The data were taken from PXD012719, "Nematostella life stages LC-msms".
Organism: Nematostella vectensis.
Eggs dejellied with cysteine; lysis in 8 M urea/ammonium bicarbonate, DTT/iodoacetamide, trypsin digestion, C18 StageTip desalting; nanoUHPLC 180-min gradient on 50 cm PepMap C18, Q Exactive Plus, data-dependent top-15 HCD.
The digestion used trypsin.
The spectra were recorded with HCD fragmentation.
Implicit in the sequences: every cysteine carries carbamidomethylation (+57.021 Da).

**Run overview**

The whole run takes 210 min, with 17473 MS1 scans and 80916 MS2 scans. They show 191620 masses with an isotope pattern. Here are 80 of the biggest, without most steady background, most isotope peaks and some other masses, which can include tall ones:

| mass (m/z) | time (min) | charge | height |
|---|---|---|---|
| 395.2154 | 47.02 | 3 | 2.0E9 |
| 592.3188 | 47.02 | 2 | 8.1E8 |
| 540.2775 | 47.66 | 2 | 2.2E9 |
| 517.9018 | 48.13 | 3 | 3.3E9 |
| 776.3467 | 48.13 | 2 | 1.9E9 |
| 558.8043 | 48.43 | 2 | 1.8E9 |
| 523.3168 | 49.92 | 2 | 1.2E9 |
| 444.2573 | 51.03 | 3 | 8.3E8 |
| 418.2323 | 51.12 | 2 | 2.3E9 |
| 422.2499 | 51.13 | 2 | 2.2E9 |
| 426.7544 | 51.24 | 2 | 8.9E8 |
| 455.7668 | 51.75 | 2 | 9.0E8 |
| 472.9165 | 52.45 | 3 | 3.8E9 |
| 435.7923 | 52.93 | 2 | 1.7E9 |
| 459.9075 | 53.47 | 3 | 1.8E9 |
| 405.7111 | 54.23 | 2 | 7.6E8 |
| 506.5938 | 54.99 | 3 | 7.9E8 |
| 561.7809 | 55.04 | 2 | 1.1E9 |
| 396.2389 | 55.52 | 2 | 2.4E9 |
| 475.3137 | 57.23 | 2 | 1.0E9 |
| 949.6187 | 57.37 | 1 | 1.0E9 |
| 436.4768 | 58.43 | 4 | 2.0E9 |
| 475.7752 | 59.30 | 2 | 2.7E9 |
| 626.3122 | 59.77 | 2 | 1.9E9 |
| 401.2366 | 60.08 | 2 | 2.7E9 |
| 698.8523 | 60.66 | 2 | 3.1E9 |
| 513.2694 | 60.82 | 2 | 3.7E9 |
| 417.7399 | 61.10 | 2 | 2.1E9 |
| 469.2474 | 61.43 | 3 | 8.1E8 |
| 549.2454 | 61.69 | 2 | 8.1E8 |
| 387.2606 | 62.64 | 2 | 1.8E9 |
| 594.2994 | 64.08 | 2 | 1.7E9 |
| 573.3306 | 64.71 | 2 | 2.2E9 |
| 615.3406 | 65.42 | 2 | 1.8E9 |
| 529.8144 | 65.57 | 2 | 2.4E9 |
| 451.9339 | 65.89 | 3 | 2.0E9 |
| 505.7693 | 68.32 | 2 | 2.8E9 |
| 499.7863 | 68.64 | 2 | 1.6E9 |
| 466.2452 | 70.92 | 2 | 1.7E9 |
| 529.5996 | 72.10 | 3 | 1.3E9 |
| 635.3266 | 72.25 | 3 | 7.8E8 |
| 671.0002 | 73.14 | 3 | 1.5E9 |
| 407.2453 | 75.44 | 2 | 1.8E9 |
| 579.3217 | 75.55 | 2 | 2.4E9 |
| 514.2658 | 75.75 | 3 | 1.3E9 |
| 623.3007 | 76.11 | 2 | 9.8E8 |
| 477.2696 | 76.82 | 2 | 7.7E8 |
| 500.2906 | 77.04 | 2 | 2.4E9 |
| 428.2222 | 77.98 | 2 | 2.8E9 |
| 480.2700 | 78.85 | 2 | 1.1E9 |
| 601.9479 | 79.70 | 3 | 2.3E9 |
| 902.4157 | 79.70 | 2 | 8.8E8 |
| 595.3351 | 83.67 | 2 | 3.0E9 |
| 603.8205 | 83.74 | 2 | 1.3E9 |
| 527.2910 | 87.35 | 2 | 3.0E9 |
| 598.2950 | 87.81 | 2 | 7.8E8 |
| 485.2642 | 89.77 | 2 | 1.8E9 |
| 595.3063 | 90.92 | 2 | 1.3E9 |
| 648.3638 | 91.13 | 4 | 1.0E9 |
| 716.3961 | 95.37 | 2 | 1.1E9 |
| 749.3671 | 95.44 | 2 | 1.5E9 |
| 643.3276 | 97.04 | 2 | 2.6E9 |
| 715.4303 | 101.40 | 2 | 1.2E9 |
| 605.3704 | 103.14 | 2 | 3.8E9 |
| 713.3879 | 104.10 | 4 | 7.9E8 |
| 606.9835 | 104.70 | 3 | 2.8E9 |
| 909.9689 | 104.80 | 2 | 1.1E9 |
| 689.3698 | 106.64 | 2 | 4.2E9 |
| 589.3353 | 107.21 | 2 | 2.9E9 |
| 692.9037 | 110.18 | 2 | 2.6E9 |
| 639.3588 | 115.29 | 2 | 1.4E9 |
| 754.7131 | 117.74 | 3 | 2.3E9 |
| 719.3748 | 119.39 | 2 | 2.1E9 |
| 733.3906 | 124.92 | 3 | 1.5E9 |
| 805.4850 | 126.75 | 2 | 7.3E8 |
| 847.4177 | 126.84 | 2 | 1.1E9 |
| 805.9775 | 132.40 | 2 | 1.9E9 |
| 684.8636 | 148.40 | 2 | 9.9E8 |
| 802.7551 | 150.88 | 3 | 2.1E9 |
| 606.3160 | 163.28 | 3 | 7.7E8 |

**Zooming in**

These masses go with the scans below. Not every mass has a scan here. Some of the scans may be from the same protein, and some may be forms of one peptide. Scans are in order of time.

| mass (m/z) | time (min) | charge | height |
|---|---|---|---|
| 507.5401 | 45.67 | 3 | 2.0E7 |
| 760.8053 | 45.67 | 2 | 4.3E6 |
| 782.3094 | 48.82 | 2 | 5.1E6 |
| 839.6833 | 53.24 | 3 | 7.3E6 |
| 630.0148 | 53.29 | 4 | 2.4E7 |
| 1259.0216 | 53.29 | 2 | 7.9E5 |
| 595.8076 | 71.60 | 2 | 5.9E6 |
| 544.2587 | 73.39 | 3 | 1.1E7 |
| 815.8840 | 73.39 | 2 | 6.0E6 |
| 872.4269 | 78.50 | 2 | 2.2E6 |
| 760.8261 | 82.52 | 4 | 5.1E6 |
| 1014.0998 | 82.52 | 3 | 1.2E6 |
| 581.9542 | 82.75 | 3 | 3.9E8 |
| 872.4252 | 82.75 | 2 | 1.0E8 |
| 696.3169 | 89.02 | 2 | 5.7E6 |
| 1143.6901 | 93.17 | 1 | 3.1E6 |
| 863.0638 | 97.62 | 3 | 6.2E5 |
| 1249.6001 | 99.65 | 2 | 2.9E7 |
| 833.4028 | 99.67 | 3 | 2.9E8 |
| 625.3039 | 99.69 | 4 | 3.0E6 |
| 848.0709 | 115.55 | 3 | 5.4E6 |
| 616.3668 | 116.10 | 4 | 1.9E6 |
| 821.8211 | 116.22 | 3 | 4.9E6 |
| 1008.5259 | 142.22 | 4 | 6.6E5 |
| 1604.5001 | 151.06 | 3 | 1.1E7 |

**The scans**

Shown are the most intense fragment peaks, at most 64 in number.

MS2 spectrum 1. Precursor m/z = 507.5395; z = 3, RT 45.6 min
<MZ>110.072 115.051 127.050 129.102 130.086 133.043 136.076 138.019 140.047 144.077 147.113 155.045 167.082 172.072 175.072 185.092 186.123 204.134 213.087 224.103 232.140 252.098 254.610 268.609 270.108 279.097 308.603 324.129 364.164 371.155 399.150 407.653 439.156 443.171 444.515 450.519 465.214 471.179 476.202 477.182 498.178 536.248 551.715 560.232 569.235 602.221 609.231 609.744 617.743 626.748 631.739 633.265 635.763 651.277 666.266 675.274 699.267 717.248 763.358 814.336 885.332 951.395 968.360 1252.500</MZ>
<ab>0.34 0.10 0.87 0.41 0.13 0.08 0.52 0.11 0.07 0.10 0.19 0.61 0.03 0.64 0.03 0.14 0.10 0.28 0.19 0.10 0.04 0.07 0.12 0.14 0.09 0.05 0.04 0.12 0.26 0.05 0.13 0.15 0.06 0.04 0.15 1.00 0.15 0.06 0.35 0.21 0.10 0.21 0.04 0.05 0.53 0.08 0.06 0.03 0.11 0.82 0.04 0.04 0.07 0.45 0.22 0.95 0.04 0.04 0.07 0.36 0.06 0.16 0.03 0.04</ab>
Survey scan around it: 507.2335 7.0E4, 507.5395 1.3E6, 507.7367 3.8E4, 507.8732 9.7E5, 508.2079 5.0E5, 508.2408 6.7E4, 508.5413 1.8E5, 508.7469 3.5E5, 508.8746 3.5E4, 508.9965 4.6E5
Interpretation: GNPDGEHYDATCGK (prob. 0.99)
Assigned peaks:
y1 +K	147.113
y2 +G	204.134
y3 +C	364.164
y4 +T	465.214
y5 +A	536.248
y6 +D	651.277
y7 +Y	814.336
y8 +H	951.395
y8^2	476.202
y10^2 +GE	569.235
y11 +D	1252.500
y11^2	626.748
y12^2 +P	675.274
y12^3	450.519
b2 +GN	172.072
y1-H2O	129.102
y1-NH3	130.086
y2-H2O	186.123
y4-H2O^2	224.103
y6-H2O	633.265
y10-H2O^2	560.232
y11-H2O^2	617.743
y12-H2O^2	666.266
b2-NH3	155.045
b3-NH3	252.098
a2	144.077
internal-PD-CO	185.092
internal-PD	213.087
internal-PDG	270.108
internal-YD	279.097
internal-GEH	324.129
internal-PDGE	399.150
internal-DGEH	439.156
immonium H	110.072
immonium C(cam)	133.043
immonium Y	136.076

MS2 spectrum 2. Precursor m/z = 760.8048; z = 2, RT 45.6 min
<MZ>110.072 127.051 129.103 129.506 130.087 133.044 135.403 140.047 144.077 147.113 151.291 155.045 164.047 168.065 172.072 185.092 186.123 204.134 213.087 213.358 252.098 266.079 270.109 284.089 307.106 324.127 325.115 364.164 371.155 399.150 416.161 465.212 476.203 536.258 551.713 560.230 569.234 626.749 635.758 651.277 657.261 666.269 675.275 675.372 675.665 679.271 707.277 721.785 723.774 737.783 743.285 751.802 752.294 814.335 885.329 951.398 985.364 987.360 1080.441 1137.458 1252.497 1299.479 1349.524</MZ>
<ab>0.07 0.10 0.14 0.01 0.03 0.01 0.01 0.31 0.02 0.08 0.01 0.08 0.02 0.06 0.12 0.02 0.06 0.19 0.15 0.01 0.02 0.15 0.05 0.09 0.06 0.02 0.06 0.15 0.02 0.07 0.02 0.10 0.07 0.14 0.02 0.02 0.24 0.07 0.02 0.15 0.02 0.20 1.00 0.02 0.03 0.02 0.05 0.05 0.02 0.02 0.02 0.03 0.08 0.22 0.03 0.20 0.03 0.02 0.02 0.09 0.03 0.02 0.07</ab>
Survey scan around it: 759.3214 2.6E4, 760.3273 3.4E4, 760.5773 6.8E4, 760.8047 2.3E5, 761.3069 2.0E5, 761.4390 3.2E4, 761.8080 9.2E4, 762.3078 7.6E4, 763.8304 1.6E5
The same neutral mass as scan 1, at another charge and at about the same time. Shared peaks include that scan's y6, y7, y8, y8^2, y10^2, y11, y11^2 and y12^2.
Interpretation: GNPDGEHYDATCGK (prob. 0.99)
Assigned peaks:
y1 +K	147.113
y2 +G	204.134
y3 +C	364.164
y4 +T	465.212
y6 +DA	651.277
y7 +Y	814.335
y8 +H	951.398
y8^2	476.203
y9 +E	1080.441
y10 +G	1137.458
y10^2	569.234
y11 +D	1252.497
y11^2	626.749
y12^2 +P	675.275
b2 +GN	172.072
b7	707.277
b9 +YD	985.364
y1-H2O	129.103
y1-NH3	130.087
y2-H2O	186.123
y10-H2O^2	560.230
y12-H2O^2	666.269
b2-NH3	155.045
b3-NH3	252.098
b12-H2O	1299.479
a2	144.077
precursor-H2O^2	751.802
precursor-NH3^2	752.294
internal-PD-CO	185.092
internal-PD	213.087
internal-PDG	270.109
internal-GEH	324.127
internal-PDGE	399.150
immonium H	110.072
immonium C(cam)	133.044

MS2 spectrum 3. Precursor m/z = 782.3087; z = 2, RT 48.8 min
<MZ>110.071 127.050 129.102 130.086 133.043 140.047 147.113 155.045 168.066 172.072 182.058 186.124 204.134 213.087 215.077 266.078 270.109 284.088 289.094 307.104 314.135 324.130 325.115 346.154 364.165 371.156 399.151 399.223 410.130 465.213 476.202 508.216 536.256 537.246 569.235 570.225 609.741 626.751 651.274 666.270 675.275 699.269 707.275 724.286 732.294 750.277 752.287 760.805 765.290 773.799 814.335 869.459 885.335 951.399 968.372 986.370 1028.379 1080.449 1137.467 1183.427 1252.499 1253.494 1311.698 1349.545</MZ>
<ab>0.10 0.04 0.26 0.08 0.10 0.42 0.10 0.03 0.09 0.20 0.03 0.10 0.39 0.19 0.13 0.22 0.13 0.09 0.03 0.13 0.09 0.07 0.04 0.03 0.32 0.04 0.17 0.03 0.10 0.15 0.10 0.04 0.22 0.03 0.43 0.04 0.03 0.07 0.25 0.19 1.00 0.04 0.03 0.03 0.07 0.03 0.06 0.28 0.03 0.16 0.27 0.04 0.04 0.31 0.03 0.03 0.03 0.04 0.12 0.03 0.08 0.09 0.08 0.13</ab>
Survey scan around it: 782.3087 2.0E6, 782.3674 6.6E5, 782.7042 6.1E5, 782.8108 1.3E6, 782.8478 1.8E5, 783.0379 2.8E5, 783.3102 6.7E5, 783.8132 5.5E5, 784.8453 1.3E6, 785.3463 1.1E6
Relative to scan 1, the neutral mass is about 43.01 Da heavier. Shared peaks include that scan's y6, y7, y8, y8^2, y10^2, y11, y11^2 and y12^2. Moved by the same mass: scan 1's b2 to 215.077.
Interpretation: [Carbamyl]-GNPDGEHYDATCGK (prob. 0.80)
Assigned peaks:
y1 +K	147.113
y2 +G	204.134
y3 +C	364.165
y4 +T	465.213
y5 +A	536.256
y6 +D	651.274
y7 +Y	814.335
y8 +H	951.399
y8^2	476.202
y9 +E	1080.449
y10 +G	1137.467
y10^2	569.235
y11 +D	1252.499
y11^2	626.751
y12 +P	1349.545
y12^2	675.275
y13^2 +N	732.294
b2 +[Carbamyl]-GN	215.077
b7	750.277
b9 +YD	1028.379
y1-H2O	129.102
y1-NH3	130.086
y2-H2O	186.124
y3-H2O	346.154
y12-H2O^2	666.270
b4-NH3	410.130
b11-NH3	1183.427
precursor-NH3^2	773.799
internal-PD	213.087
internal-PDG	270.109
internal-GEH	324.130
internal-PDGE	399.151
internal-PDGEHY	699.269
immonium H	110.071
immonium C(cam)	133.043
y11 13C	1253.494

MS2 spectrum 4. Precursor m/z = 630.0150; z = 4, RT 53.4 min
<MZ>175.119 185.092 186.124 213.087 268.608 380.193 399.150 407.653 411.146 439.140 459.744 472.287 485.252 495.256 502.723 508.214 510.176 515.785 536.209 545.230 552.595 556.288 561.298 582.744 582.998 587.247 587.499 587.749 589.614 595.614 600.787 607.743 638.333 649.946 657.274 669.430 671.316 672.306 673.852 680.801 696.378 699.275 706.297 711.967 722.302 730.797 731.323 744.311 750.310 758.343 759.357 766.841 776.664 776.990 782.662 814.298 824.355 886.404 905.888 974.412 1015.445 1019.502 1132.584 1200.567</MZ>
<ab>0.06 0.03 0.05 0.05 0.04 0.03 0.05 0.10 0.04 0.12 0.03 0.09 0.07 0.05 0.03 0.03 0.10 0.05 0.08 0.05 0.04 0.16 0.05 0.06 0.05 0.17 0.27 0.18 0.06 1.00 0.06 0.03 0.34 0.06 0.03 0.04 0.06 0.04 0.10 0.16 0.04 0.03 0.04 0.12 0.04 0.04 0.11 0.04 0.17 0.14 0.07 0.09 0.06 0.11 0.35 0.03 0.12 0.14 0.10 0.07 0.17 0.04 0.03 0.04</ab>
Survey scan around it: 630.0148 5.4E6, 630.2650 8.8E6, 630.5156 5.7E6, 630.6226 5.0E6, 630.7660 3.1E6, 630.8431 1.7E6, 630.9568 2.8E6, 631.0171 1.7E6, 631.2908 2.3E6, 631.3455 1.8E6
Compared with scan 1, this peptide measures about 996.43 Da heavier. Moved by the same mass, divided by the ion's charge: scan 1's y2 to 1200.567 (y10 here), y8^2 to 974.412 (y16^2 here), y12^3 to 782.662 (y20^3 here).
Interpretation: GNPDGEHYDATCGKEQSN[Deamidated]AYFR (prob. 0.99)
Assigned peaks:
y1 +R	175.119
y3 +YF	485.252
y4 +A	556.288
y5 +N[Deamidated]	671.316
y6 +S	758.343
y7 +Q	886.404
y8 +E	1015.445
y10 +GK	1200.567
y10^2	600.787
y11^2 +C	680.801
y12^2 +T	731.323
y13^2 +A	766.841
y14^2 +D	824.355
y15^2 +Y	905.888
y16^2 +H	974.412
y16^3	649.946
y18^3 +GE	711.967
y19^3 +D	750.310
y20^3 +P	782.662
y20^4	587.247
internal-PDGE	399.150
internal-PDGEH	536.209
internal-PDGEHY	699.275
y20^4 13C	587.499
y20^4 13C2	587.749

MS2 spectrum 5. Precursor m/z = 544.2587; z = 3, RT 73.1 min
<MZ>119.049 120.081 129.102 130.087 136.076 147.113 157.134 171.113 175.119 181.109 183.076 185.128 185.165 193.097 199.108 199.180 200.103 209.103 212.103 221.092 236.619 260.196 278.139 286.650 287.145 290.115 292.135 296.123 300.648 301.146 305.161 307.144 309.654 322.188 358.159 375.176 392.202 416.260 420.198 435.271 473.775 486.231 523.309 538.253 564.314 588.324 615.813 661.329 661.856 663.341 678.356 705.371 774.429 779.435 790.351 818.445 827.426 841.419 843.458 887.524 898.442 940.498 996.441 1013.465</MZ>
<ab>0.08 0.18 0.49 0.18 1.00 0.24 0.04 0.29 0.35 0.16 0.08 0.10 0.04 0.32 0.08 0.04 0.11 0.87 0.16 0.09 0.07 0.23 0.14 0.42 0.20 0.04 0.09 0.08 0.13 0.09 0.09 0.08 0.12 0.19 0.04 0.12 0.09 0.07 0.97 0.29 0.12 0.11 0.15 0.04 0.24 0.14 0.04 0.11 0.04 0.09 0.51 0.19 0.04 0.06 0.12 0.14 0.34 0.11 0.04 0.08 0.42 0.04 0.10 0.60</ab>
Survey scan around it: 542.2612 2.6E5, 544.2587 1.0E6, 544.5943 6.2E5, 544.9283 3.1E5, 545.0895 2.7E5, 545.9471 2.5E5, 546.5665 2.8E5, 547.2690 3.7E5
Interpretation: HAPNPTDGYNEIFR (prob. 0.99)
Assigned peaks:
y1 +R	175.119
y2 +F	322.188
y3 +I	435.271
y4 +E	564.314
y5 +N	678.356
y6 +Y	841.419
y7 +G	898.442
y8 +D	1013.465
b2 +HA	209.103
b4 +PN	420.198
b6^2 +PT	309.654
b8 +DG	790.351
y2-NH3	305.161
y5-NH3	661.329
y8-NH3	996.441
b6-H2O^2	300.648
b7-H2O^2	358.159
a2	181.109
a4	392.202
precursor-H2O^3	538.253
internal-PT-CO	171.113
internal-GY-CO	193.097
internal-PT	199.108
internal-PN	212.103
internal-GY	221.092
immonium F	120.081
immonium Y	136.076

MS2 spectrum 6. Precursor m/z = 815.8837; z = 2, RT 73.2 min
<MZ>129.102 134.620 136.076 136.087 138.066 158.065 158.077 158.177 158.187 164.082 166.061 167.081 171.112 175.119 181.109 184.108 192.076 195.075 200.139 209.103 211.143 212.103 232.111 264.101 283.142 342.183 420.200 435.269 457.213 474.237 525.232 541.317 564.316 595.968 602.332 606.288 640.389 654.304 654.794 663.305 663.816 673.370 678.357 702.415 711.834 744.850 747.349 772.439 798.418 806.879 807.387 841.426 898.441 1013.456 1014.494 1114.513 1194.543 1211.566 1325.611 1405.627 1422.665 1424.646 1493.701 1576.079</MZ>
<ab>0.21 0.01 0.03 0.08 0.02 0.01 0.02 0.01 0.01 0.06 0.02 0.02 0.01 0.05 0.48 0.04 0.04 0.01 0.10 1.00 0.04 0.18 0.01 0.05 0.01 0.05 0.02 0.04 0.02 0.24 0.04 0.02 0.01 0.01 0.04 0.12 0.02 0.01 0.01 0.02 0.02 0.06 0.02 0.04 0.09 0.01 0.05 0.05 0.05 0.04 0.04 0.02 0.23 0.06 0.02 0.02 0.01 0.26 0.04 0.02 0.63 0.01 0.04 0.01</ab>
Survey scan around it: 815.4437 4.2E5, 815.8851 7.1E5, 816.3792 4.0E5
Same neutral mass as scan 5, in a different charge state and at about the same time. Shared peaks include that scan's b4, y1, y3, y4, y5, y6, y7 and y8.
Interpretation: HAPNPTDGYNEIFR (prob. 0.99)
Assigned peaks:
y1 +R	175.119
y3 +IF	435.269
y4 +E	564.316
y5 +N	678.357
y6 +Y	841.426
y7 +G	898.441
y8 +D	1013.456
y9 +T	1114.513
y10 +P	1211.566
y10^2	606.288
y11 +N	1325.611
y11^2	663.305
y12 +P	1422.665
y12^2	711.834
y13 +A	1493.701
y13^2	747.349
b2 +HA	209.103
b4 +PN	420.200
y10-NH3	1194.543
y11-H2O^2	654.304
y11-NH3^2	654.794
y12-NH3	1405.627
a2	181.109
precursor-H2O^2	806.879
internal-PN-CO	184.108
internal-PN	212.103
internal-APN	283.142
internal-PNPTD	525.232
immonium Y	136.076
precursor-H2O^2 13C	807.387

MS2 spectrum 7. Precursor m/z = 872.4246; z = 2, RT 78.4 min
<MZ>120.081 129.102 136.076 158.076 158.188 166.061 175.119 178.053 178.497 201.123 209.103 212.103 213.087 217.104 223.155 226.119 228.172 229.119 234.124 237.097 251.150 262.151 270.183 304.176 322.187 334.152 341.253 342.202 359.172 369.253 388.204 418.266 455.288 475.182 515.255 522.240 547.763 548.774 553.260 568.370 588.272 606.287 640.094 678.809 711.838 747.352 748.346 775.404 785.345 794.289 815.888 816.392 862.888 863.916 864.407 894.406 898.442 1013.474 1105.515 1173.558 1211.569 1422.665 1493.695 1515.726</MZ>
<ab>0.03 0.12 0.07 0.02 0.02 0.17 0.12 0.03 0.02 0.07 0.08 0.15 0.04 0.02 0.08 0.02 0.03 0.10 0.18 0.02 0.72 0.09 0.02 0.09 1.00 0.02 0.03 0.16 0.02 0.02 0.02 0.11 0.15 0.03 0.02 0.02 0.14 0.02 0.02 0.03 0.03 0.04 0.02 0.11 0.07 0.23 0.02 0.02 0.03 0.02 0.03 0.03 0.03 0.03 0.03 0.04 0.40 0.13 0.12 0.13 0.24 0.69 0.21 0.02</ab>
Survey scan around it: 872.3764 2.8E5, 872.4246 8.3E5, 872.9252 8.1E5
Relative to scan 5, this peptide measures about 113.08 Da heavier. The peaks in common include that scan's y1, y7 and y8. Moved by the same mass: scan 5's b2 to 322.187 (b3 here).
Interpretation: IHAPNPTDGYNEIFR (prob. 0.99)
Assigned peaks:
y1 +R	175.119
y7	898.442
y8 +D	1013.474
y10 +PT	1211.569
y10^2	606.287
y13 +APN	1493.695
y13^2	747.352
y14^2 +H	815.888
b2 +IH	251.150
b3 +A	322.187
b13	1422.665
b13^2	711.838
b3-H2O	304.176
a2	223.155
precursor-NH3^2	863.916
internal-HA	209.103
internal-PN	212.103
immonium F	120.081
immonium Y	136.076
y14^2 13C	816.392

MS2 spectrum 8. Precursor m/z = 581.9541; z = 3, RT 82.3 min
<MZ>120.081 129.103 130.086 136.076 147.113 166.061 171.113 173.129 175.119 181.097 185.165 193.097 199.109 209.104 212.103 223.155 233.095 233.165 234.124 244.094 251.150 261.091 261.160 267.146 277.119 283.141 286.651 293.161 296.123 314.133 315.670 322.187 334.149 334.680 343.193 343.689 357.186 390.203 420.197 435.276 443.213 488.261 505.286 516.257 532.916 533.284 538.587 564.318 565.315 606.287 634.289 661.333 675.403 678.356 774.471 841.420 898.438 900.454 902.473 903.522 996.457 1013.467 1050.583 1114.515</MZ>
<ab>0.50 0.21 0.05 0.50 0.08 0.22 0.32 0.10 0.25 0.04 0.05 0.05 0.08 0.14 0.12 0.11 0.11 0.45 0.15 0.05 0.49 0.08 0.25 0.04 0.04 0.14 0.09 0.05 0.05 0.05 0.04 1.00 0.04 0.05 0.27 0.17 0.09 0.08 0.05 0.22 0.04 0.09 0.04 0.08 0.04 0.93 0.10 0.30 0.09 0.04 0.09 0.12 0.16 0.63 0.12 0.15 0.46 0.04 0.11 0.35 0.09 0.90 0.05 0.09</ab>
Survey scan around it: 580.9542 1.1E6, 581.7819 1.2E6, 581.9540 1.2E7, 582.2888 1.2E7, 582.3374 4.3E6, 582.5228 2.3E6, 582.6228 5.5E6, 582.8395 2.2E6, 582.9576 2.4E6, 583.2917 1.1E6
The same neutral mass as scan 7, in a different charge state, but 4 min later. Recurring here: that scan's b2, b3, y1, y7, y8 and y10^2.
Interpretation: IHAPNPTDGYNEIFR (prob. 0.99)
Assigned peaks:
y1 +R	175.119
y3 +IF	435.276
y4 +E	564.318
y5 +N	678.356
y6 +Y	841.420
y7 +G	898.438
y8 +D	1013.467
y9 +T	1114.515
y10^2 +P	606.287
b2 +IH	251.150
b3 +A	322.187
b5 +PN	533.284
b5^2	267.146
b6^2 +P	315.670
y5-NH3	661.333
b5-NH3	516.257
b7-H2O^2	357.186
b9-H2O^2	443.213
a2	223.155
a5	505.286
internal-PT-CO	171.113
internal-PT-H2O	181.097
internal-PT	199.109
internal-HA	209.104
internal-PN	212.103
internal-NE	244.094
internal-APN	283.141
internal-PTD-H2O	296.123
internal-PTD	314.133
internal-HAPN	420.197
immonium F	120.081
immonium Y	136.076
Likely co-fragmented peptide: LFEVTQVVTK (2+), giving y1 147.113, b2 261.160, b3 390.203, y6 675.403, y7 774.471, y9 1050.583

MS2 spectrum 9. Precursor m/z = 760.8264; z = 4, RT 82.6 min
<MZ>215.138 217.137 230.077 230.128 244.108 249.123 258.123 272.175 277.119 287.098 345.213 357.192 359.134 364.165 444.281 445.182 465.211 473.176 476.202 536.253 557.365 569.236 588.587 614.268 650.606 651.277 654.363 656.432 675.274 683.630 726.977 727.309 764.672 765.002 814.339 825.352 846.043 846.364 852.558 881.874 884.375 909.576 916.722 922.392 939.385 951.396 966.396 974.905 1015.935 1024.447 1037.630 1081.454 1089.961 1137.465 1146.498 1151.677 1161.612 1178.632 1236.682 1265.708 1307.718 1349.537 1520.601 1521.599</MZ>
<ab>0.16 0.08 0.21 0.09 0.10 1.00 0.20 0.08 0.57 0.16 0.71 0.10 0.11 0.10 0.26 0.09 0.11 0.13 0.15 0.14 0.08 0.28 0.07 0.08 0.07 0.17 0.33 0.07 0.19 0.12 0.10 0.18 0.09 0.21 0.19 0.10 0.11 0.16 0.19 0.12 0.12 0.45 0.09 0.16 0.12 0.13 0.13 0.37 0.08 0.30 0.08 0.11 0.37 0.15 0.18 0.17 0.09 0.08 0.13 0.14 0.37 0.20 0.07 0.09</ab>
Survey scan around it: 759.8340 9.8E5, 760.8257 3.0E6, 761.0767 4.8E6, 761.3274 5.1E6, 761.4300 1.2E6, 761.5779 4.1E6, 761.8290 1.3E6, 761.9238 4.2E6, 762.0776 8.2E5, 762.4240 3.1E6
Against scan 1, the neutral mass is about 1519.68 Da heavier. The peaks in common include scan 1's y4, y5, y6, y7, y8, y8^2, y10^2 and y12^2.
Interpretation: FENDGWLMVADNKGNPDGEHYDATCGK (prob. 0.99)
Assigned peaks:
y3 +CGK	364.165
y4 +T	465.211
y5 +A	536.253
y6 +D	651.277
y7 +Y	814.339
y8 +H	951.396
y8^2	476.202
y10 +GE	1137.465
y10^2	569.236
y12 +PD	1349.537
y12^2	675.274
y14 +GN	1520.601
y16^2 +NK	881.874
y17^2 +D	939.385
y18^2 +A	974.905
y19^2 +V	1024.447
y20^2 +M	1089.961
y20^3	726.977
y21^2 +L	1146.498
y21^3	764.672
b2 +FE	277.119
b15^2	846.364
y18-NH3^2	966.396
y19-NH3^2	1015.935
y20-NH3^2	1081.454
a2	249.123
internal-ND	230.077
internal-GW	244.108
internal-NDG	287.098
internal-GWL	357.192
internal-DGW	359.134
internal-NDGW	473.176
y20^3 13C	727.309
y21^3 13C	765.002
y14 13C	1521.599

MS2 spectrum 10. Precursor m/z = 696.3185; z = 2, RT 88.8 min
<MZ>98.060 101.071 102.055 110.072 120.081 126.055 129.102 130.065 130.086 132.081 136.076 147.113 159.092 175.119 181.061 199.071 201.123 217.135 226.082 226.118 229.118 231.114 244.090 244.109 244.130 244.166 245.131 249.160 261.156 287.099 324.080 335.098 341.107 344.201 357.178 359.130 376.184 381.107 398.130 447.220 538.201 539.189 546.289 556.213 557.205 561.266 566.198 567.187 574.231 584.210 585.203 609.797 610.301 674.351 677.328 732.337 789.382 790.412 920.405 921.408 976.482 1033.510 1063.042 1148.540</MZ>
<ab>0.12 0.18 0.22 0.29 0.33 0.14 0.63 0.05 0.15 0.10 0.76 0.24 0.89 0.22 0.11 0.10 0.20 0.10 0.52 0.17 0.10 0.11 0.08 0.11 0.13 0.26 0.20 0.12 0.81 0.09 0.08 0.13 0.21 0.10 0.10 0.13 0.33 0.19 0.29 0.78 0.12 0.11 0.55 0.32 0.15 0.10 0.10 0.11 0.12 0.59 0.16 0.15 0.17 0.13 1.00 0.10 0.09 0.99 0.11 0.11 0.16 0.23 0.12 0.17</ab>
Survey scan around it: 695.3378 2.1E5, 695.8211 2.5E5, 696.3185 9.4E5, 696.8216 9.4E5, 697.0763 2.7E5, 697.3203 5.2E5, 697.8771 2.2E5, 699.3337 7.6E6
Interpretation: ENDGWLMVADNK (prob. 0.99)
Assigned peaks:
y1 +K	147.113
y2 +N	261.156
y3 +D	376.184
y4 +A	447.220
y5 +V	546.289
y6 +M	677.328
y7 +L	790.412
y8 +W	976.482
y9 +G	1033.510
y10 +D	1148.540
b2 +EN	244.090
y1-H2O	129.102
y1-NH3	130.086
y2-NH3	244.130
b2-H2O	226.082
b3-H2O	341.107
b4-H2O	398.130
b5-H2O	584.210
a1	102.055
internal-LM-CO	217.135
internal-MV	231.114
internal-GW	244.109
internal-LM	245.131
internal-NDG	287.099
internal-LMV	344.201
immonium W	159.092

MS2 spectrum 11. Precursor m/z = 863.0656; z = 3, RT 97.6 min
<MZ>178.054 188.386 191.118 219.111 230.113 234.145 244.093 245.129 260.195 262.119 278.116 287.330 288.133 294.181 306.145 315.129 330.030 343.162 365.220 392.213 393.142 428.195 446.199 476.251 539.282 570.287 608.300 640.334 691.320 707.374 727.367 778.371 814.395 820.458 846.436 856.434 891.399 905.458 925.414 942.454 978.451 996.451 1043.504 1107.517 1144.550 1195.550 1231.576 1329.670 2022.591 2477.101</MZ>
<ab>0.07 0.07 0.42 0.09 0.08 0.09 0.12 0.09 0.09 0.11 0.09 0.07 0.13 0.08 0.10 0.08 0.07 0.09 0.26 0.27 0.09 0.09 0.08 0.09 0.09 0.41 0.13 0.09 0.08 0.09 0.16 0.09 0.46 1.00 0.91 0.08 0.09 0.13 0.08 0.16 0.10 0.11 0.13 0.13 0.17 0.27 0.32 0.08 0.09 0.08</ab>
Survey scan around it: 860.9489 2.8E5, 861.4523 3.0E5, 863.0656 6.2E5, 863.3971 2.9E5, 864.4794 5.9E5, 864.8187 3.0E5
Interpretation: AFSASASSSISSSWSTTQSSTFSASK (prob. 0.99)
Assigned peaks:
y2 +SK	234.145
y4 +SA	392.213
y5 +F	539.282
y6 +T	640.334
y7 +S	727.367
y8 +S	814.395
y9 +Q	942.454
y10 +T	1043.504
y11 +T	1144.550
y12 +S	1231.576
b2 +AF	219.111
b3 +S	306.145
b11	996.451
y9-NH3	925.414
b3-H2O	288.133
b5-H2O	446.199
b11-H2O	978.451
a2	191.118
internal-ASA	230.113

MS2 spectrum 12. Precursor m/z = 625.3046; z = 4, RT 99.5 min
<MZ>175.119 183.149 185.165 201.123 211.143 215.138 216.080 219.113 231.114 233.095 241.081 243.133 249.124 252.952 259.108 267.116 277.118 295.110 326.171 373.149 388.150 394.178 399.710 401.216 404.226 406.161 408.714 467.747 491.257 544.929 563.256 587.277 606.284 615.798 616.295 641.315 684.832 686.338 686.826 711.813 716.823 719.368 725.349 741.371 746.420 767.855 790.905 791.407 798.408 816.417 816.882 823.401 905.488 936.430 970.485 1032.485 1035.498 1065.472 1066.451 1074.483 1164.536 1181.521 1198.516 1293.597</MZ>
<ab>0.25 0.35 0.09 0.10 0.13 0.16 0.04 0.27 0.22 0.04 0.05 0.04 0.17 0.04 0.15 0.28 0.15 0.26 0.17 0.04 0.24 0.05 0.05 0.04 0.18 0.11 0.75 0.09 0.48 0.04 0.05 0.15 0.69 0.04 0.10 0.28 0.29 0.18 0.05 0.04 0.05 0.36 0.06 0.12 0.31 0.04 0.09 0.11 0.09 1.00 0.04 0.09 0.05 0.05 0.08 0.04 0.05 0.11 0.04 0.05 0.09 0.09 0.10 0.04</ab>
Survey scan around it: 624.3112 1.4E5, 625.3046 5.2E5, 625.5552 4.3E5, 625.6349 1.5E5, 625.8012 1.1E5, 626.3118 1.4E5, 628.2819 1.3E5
Interpretation: EFEVGEDKYTIEEIPLDSGATR (prob. 0.90)
Assigned peaks:
y1 +R	175.119
y4 +GAT	404.226
y5 +S	491.257
y6 +D	606.284
y7 +L	719.368
y8 +P	816.417
y8^2	408.714
y20^3	741.371
b2 +EF	277.118
b3 +E	406.161
b10	1198.516
y8-H2O	798.408
y8-H2O^2	399.710
b2-H2O	259.108
b3-H2O	388.150
b11-H2O	1293.597
a2	249.124
internal-IP-CO	183.149
internal-IP	211.143
internal-TI	215.138
internal-IE	243.133
internal-PLD	326.171

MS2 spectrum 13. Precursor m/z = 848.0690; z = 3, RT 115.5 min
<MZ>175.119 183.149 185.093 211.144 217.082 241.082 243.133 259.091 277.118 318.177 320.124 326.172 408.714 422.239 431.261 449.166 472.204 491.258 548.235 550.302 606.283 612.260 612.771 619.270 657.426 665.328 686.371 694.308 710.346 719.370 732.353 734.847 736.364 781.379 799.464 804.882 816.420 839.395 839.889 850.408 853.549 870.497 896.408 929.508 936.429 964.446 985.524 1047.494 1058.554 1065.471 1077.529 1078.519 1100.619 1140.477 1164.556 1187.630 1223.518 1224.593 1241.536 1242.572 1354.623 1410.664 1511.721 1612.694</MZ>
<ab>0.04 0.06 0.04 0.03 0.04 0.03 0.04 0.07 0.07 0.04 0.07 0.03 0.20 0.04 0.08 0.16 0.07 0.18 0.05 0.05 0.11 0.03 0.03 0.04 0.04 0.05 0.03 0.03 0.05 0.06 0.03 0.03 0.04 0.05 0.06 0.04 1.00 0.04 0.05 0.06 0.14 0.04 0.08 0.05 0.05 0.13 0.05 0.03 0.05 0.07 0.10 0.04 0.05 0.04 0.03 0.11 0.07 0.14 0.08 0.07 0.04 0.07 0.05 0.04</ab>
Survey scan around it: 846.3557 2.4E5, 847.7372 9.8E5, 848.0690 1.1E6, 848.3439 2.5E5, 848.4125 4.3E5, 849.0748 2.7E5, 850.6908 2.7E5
Interpretation: EFEVGEDKYTIE[Carboxy]EIPLDSGATR (prob. 0.15); or EFEVGE[Carboxy]DKYTIEEIPLDSGATR (prob. 0.10); or EFE[Carboxy]VGEDKYTIEEIPLDSGATR (prob. 0.10)
Too few site-determining ions to place the modification firmly.
Assigned peaks (top candidate):
y1 +R	175.119
y5	491.258
y6 +D	606.283
y7 +L	719.370
y8 +P	816.420
y8^2	408.714
y9 +I	929.508
y10 +E	1058.554
b2 +EF	277.118
internal-PLD	326.172

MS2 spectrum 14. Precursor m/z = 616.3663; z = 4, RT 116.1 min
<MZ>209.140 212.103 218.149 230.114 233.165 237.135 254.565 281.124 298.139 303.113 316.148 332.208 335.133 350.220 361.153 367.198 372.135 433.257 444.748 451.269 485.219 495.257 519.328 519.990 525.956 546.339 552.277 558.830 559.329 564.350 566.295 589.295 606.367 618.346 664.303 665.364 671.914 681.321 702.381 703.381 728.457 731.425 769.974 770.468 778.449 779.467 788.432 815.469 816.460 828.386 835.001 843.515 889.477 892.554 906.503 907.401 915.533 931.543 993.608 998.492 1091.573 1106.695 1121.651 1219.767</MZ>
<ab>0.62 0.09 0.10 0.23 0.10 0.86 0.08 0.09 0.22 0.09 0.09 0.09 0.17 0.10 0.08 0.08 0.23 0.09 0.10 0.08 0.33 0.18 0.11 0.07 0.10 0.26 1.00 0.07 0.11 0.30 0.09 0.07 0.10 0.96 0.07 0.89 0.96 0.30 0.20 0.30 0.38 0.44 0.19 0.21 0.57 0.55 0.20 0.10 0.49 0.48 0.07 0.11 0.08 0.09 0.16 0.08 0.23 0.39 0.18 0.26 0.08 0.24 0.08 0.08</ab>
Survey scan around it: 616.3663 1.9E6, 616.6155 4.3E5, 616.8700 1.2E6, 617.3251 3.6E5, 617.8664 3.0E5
Interpretation: HVLTIPPRTTIILTQLIGNYAK (prob. 0.99)
Assigned peaks:
y2 +AK	218.149
y4 +NY	495.257
y5 +G	552.277
y6 +I	665.364
y7 +L	778.449
y8 +Q	906.503
b2 +HV	237.135
b3 +L	350.220
b4 +T	451.269
b5 +I	564.350
b10^2	558.830
b12^2 +II	671.914
b13^2 +L	728.457
y8-NH3	889.477
b3-H2O	332.208
b4-H2O	433.257
b5-H2O	546.339
b11-H2O^2	606.367
b14-H2O^2	769.974
b14-NH3^2	770.468
a2	209.140
internal-TQ-H2O	212.103
internal-TQ	230.114
internal-GNY	335.133

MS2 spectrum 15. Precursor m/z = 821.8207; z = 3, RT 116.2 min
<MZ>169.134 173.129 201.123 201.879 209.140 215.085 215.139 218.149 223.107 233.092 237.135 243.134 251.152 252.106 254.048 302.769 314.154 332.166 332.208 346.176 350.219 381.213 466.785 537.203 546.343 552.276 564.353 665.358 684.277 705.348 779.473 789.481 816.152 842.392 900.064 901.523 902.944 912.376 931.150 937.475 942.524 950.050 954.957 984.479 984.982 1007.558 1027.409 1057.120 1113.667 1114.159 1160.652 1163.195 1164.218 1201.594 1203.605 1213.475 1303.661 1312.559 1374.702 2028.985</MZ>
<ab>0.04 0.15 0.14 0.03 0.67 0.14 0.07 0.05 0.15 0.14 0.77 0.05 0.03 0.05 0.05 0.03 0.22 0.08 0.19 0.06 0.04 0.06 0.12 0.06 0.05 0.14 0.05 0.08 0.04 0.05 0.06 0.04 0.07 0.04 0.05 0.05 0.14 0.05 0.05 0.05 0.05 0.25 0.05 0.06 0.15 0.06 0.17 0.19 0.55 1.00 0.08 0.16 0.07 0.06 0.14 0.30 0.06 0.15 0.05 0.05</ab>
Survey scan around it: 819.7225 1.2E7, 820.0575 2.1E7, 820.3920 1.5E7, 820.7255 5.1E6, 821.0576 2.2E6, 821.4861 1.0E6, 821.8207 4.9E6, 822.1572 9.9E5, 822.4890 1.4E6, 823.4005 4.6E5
Interpretation: HVLTIPPRTTIILTQLIGNYAK picked at isotope +1 (prob. 0.90)
Assigned peaks:
y2 +AK	218.149
y3 +Y	381.213
y5 +GN	552.276
y6 +I	665.358
y9 +TQL	1007.558
y16^2	901.523
y17^2 +P	950.050
y19^2 +TI	1057.120
y20^2 +L	1113.667
y21^2 +V	1163.195
b2 +HV	237.135
b3 +L	350.219
b5 +TI	564.353
y2-NH3	201.123
b3-H2O	332.208
b5-H2O	546.343
b20-H2O^2	1114.159
a2	209.140
internal-LT	215.139

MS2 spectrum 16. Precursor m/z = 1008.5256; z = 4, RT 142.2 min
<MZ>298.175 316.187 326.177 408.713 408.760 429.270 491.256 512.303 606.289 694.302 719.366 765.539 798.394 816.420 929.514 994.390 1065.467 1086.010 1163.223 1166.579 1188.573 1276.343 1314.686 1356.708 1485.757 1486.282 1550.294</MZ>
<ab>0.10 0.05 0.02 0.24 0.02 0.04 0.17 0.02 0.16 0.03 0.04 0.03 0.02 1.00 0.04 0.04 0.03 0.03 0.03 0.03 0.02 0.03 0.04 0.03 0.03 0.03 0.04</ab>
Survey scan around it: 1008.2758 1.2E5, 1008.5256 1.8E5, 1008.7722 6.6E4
Interpretation: TTIILTQLIGNYAKEFEVGEDKYTIEEIPLDSGATR picked at isotope +3 (prob. 0.55)
Assigned peaks:
y5	491.256
y6 +D	606.289
y7 +L	719.366
y8 +P	816.420
y8^2	408.713
y9 +I	929.514
b3 +TTI	316.187
b4 +I	429.270
b26^2	1485.757
b27^2 +E	1550.294
b3-H2O	298.175

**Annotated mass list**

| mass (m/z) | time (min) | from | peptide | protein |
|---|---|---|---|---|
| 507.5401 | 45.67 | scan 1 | GNPDGEHYDATCGK | Uncharacterized protein (A7S5T2) |
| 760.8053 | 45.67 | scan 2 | GNPDGEHYDATCGK | Uncharacterized protein (A7S5T2) |
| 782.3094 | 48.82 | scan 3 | [Carbamyl]-GNPDGEHYDATCGK (uncertain) | Uncharacterized protein (A7S5T2), if the peptide is right |
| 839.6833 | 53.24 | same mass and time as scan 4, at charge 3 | GNPDGEHYDATCGKEQSN[Deamidated]AYFR | Uncharacterized protein (A7S5T2) |
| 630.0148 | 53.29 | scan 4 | GNPDGEHYDATCGKEQSN[Deamidated]AYFR | Uncharacterized protein (A7S5T2) |
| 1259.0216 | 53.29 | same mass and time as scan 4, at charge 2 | GNPDGEHYDATCGKEQSN[Deamidated]AYFR | Uncharacterized protein (A7S5T2) |
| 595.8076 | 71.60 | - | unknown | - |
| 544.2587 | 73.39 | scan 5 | HAPNPTDGYNEIFR | Uncharacterized protein (A7S5T2) |
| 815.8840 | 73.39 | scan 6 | HAPNPTDGYNEIFR | Uncharacterized protein (A7S5T2) |
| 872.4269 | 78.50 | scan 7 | IHAPNPTDGYNEIFR | Uncharacterized protein (A7S5T2) |
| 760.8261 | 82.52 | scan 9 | FENDGWLMVADNKGNPDGEHYDATCGK | Uncharacterized protein (A7S5T2) |
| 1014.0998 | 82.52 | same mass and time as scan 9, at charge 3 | FENDGWLMVADNKGNPDGEHYDATCGK | Uncharacterized protein (A7S5T2) |
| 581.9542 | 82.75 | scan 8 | IHAPNPTDGYNEIFR | Uncharacterized protein (A7S5T2) |
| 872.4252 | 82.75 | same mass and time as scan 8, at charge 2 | IHAPNPTDGYNEIFR | Uncharacterized protein (A7S5T2) |
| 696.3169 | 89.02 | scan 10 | ENDGWLMVADNK | Uncharacterized protein (A7S5T2) |
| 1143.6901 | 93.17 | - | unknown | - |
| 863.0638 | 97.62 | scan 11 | AFSASASSSISSSWSTTQSSTFSASK | Uncharacterized protein (A7S5T2) |
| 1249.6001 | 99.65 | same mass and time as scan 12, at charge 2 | EFEVGEDKYTIEEIPLDSGATR | Uncharacterized protein (A7S5T2) |
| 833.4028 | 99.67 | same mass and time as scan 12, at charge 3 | EFEVGEDKYTIEEIPLDSGATR | Uncharacterized protein (A7S5T2) |
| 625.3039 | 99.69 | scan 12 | EFEVGEDKYTIEEIPLDSGATR | Uncharacterized protein (A7S5T2) |
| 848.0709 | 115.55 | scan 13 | EFEVGEDKYTIE[Carboxy]EIPLDSGATR (only a guess) | Uncharacterized protein (A7S5T2), if the peptide is right |
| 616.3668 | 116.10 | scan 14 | HVLTIPPRTTIILTQLIGNYAK | Uncharacterized protein (A7S5T2) |
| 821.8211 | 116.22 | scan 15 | HVLTIPPRTTIILTQLIGNYAK picked at isotope +1 | Uncharacterized protein (A7S5T2) |
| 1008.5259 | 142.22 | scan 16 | TTIILTQLIGNYAKEFEVGEDKYTIEEIPLDSGATR picked at isotope +3 (uncertain) | Uncharacterized protein (A7S5T2), if the peptide is right |
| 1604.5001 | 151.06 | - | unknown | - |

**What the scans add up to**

- Scans 1, 2, 4, 5, 6, 7, 8, 9, 10, 11, 12, 14 and 15: 9 peptides of Uncharacterized protein (NEMVEDRAFT_v1g243058, A7S5T2). These scans cover residues 147-196, 239-264 and 268-311 of its 329 residues. Scans 3, 13 and 16 may belong here too.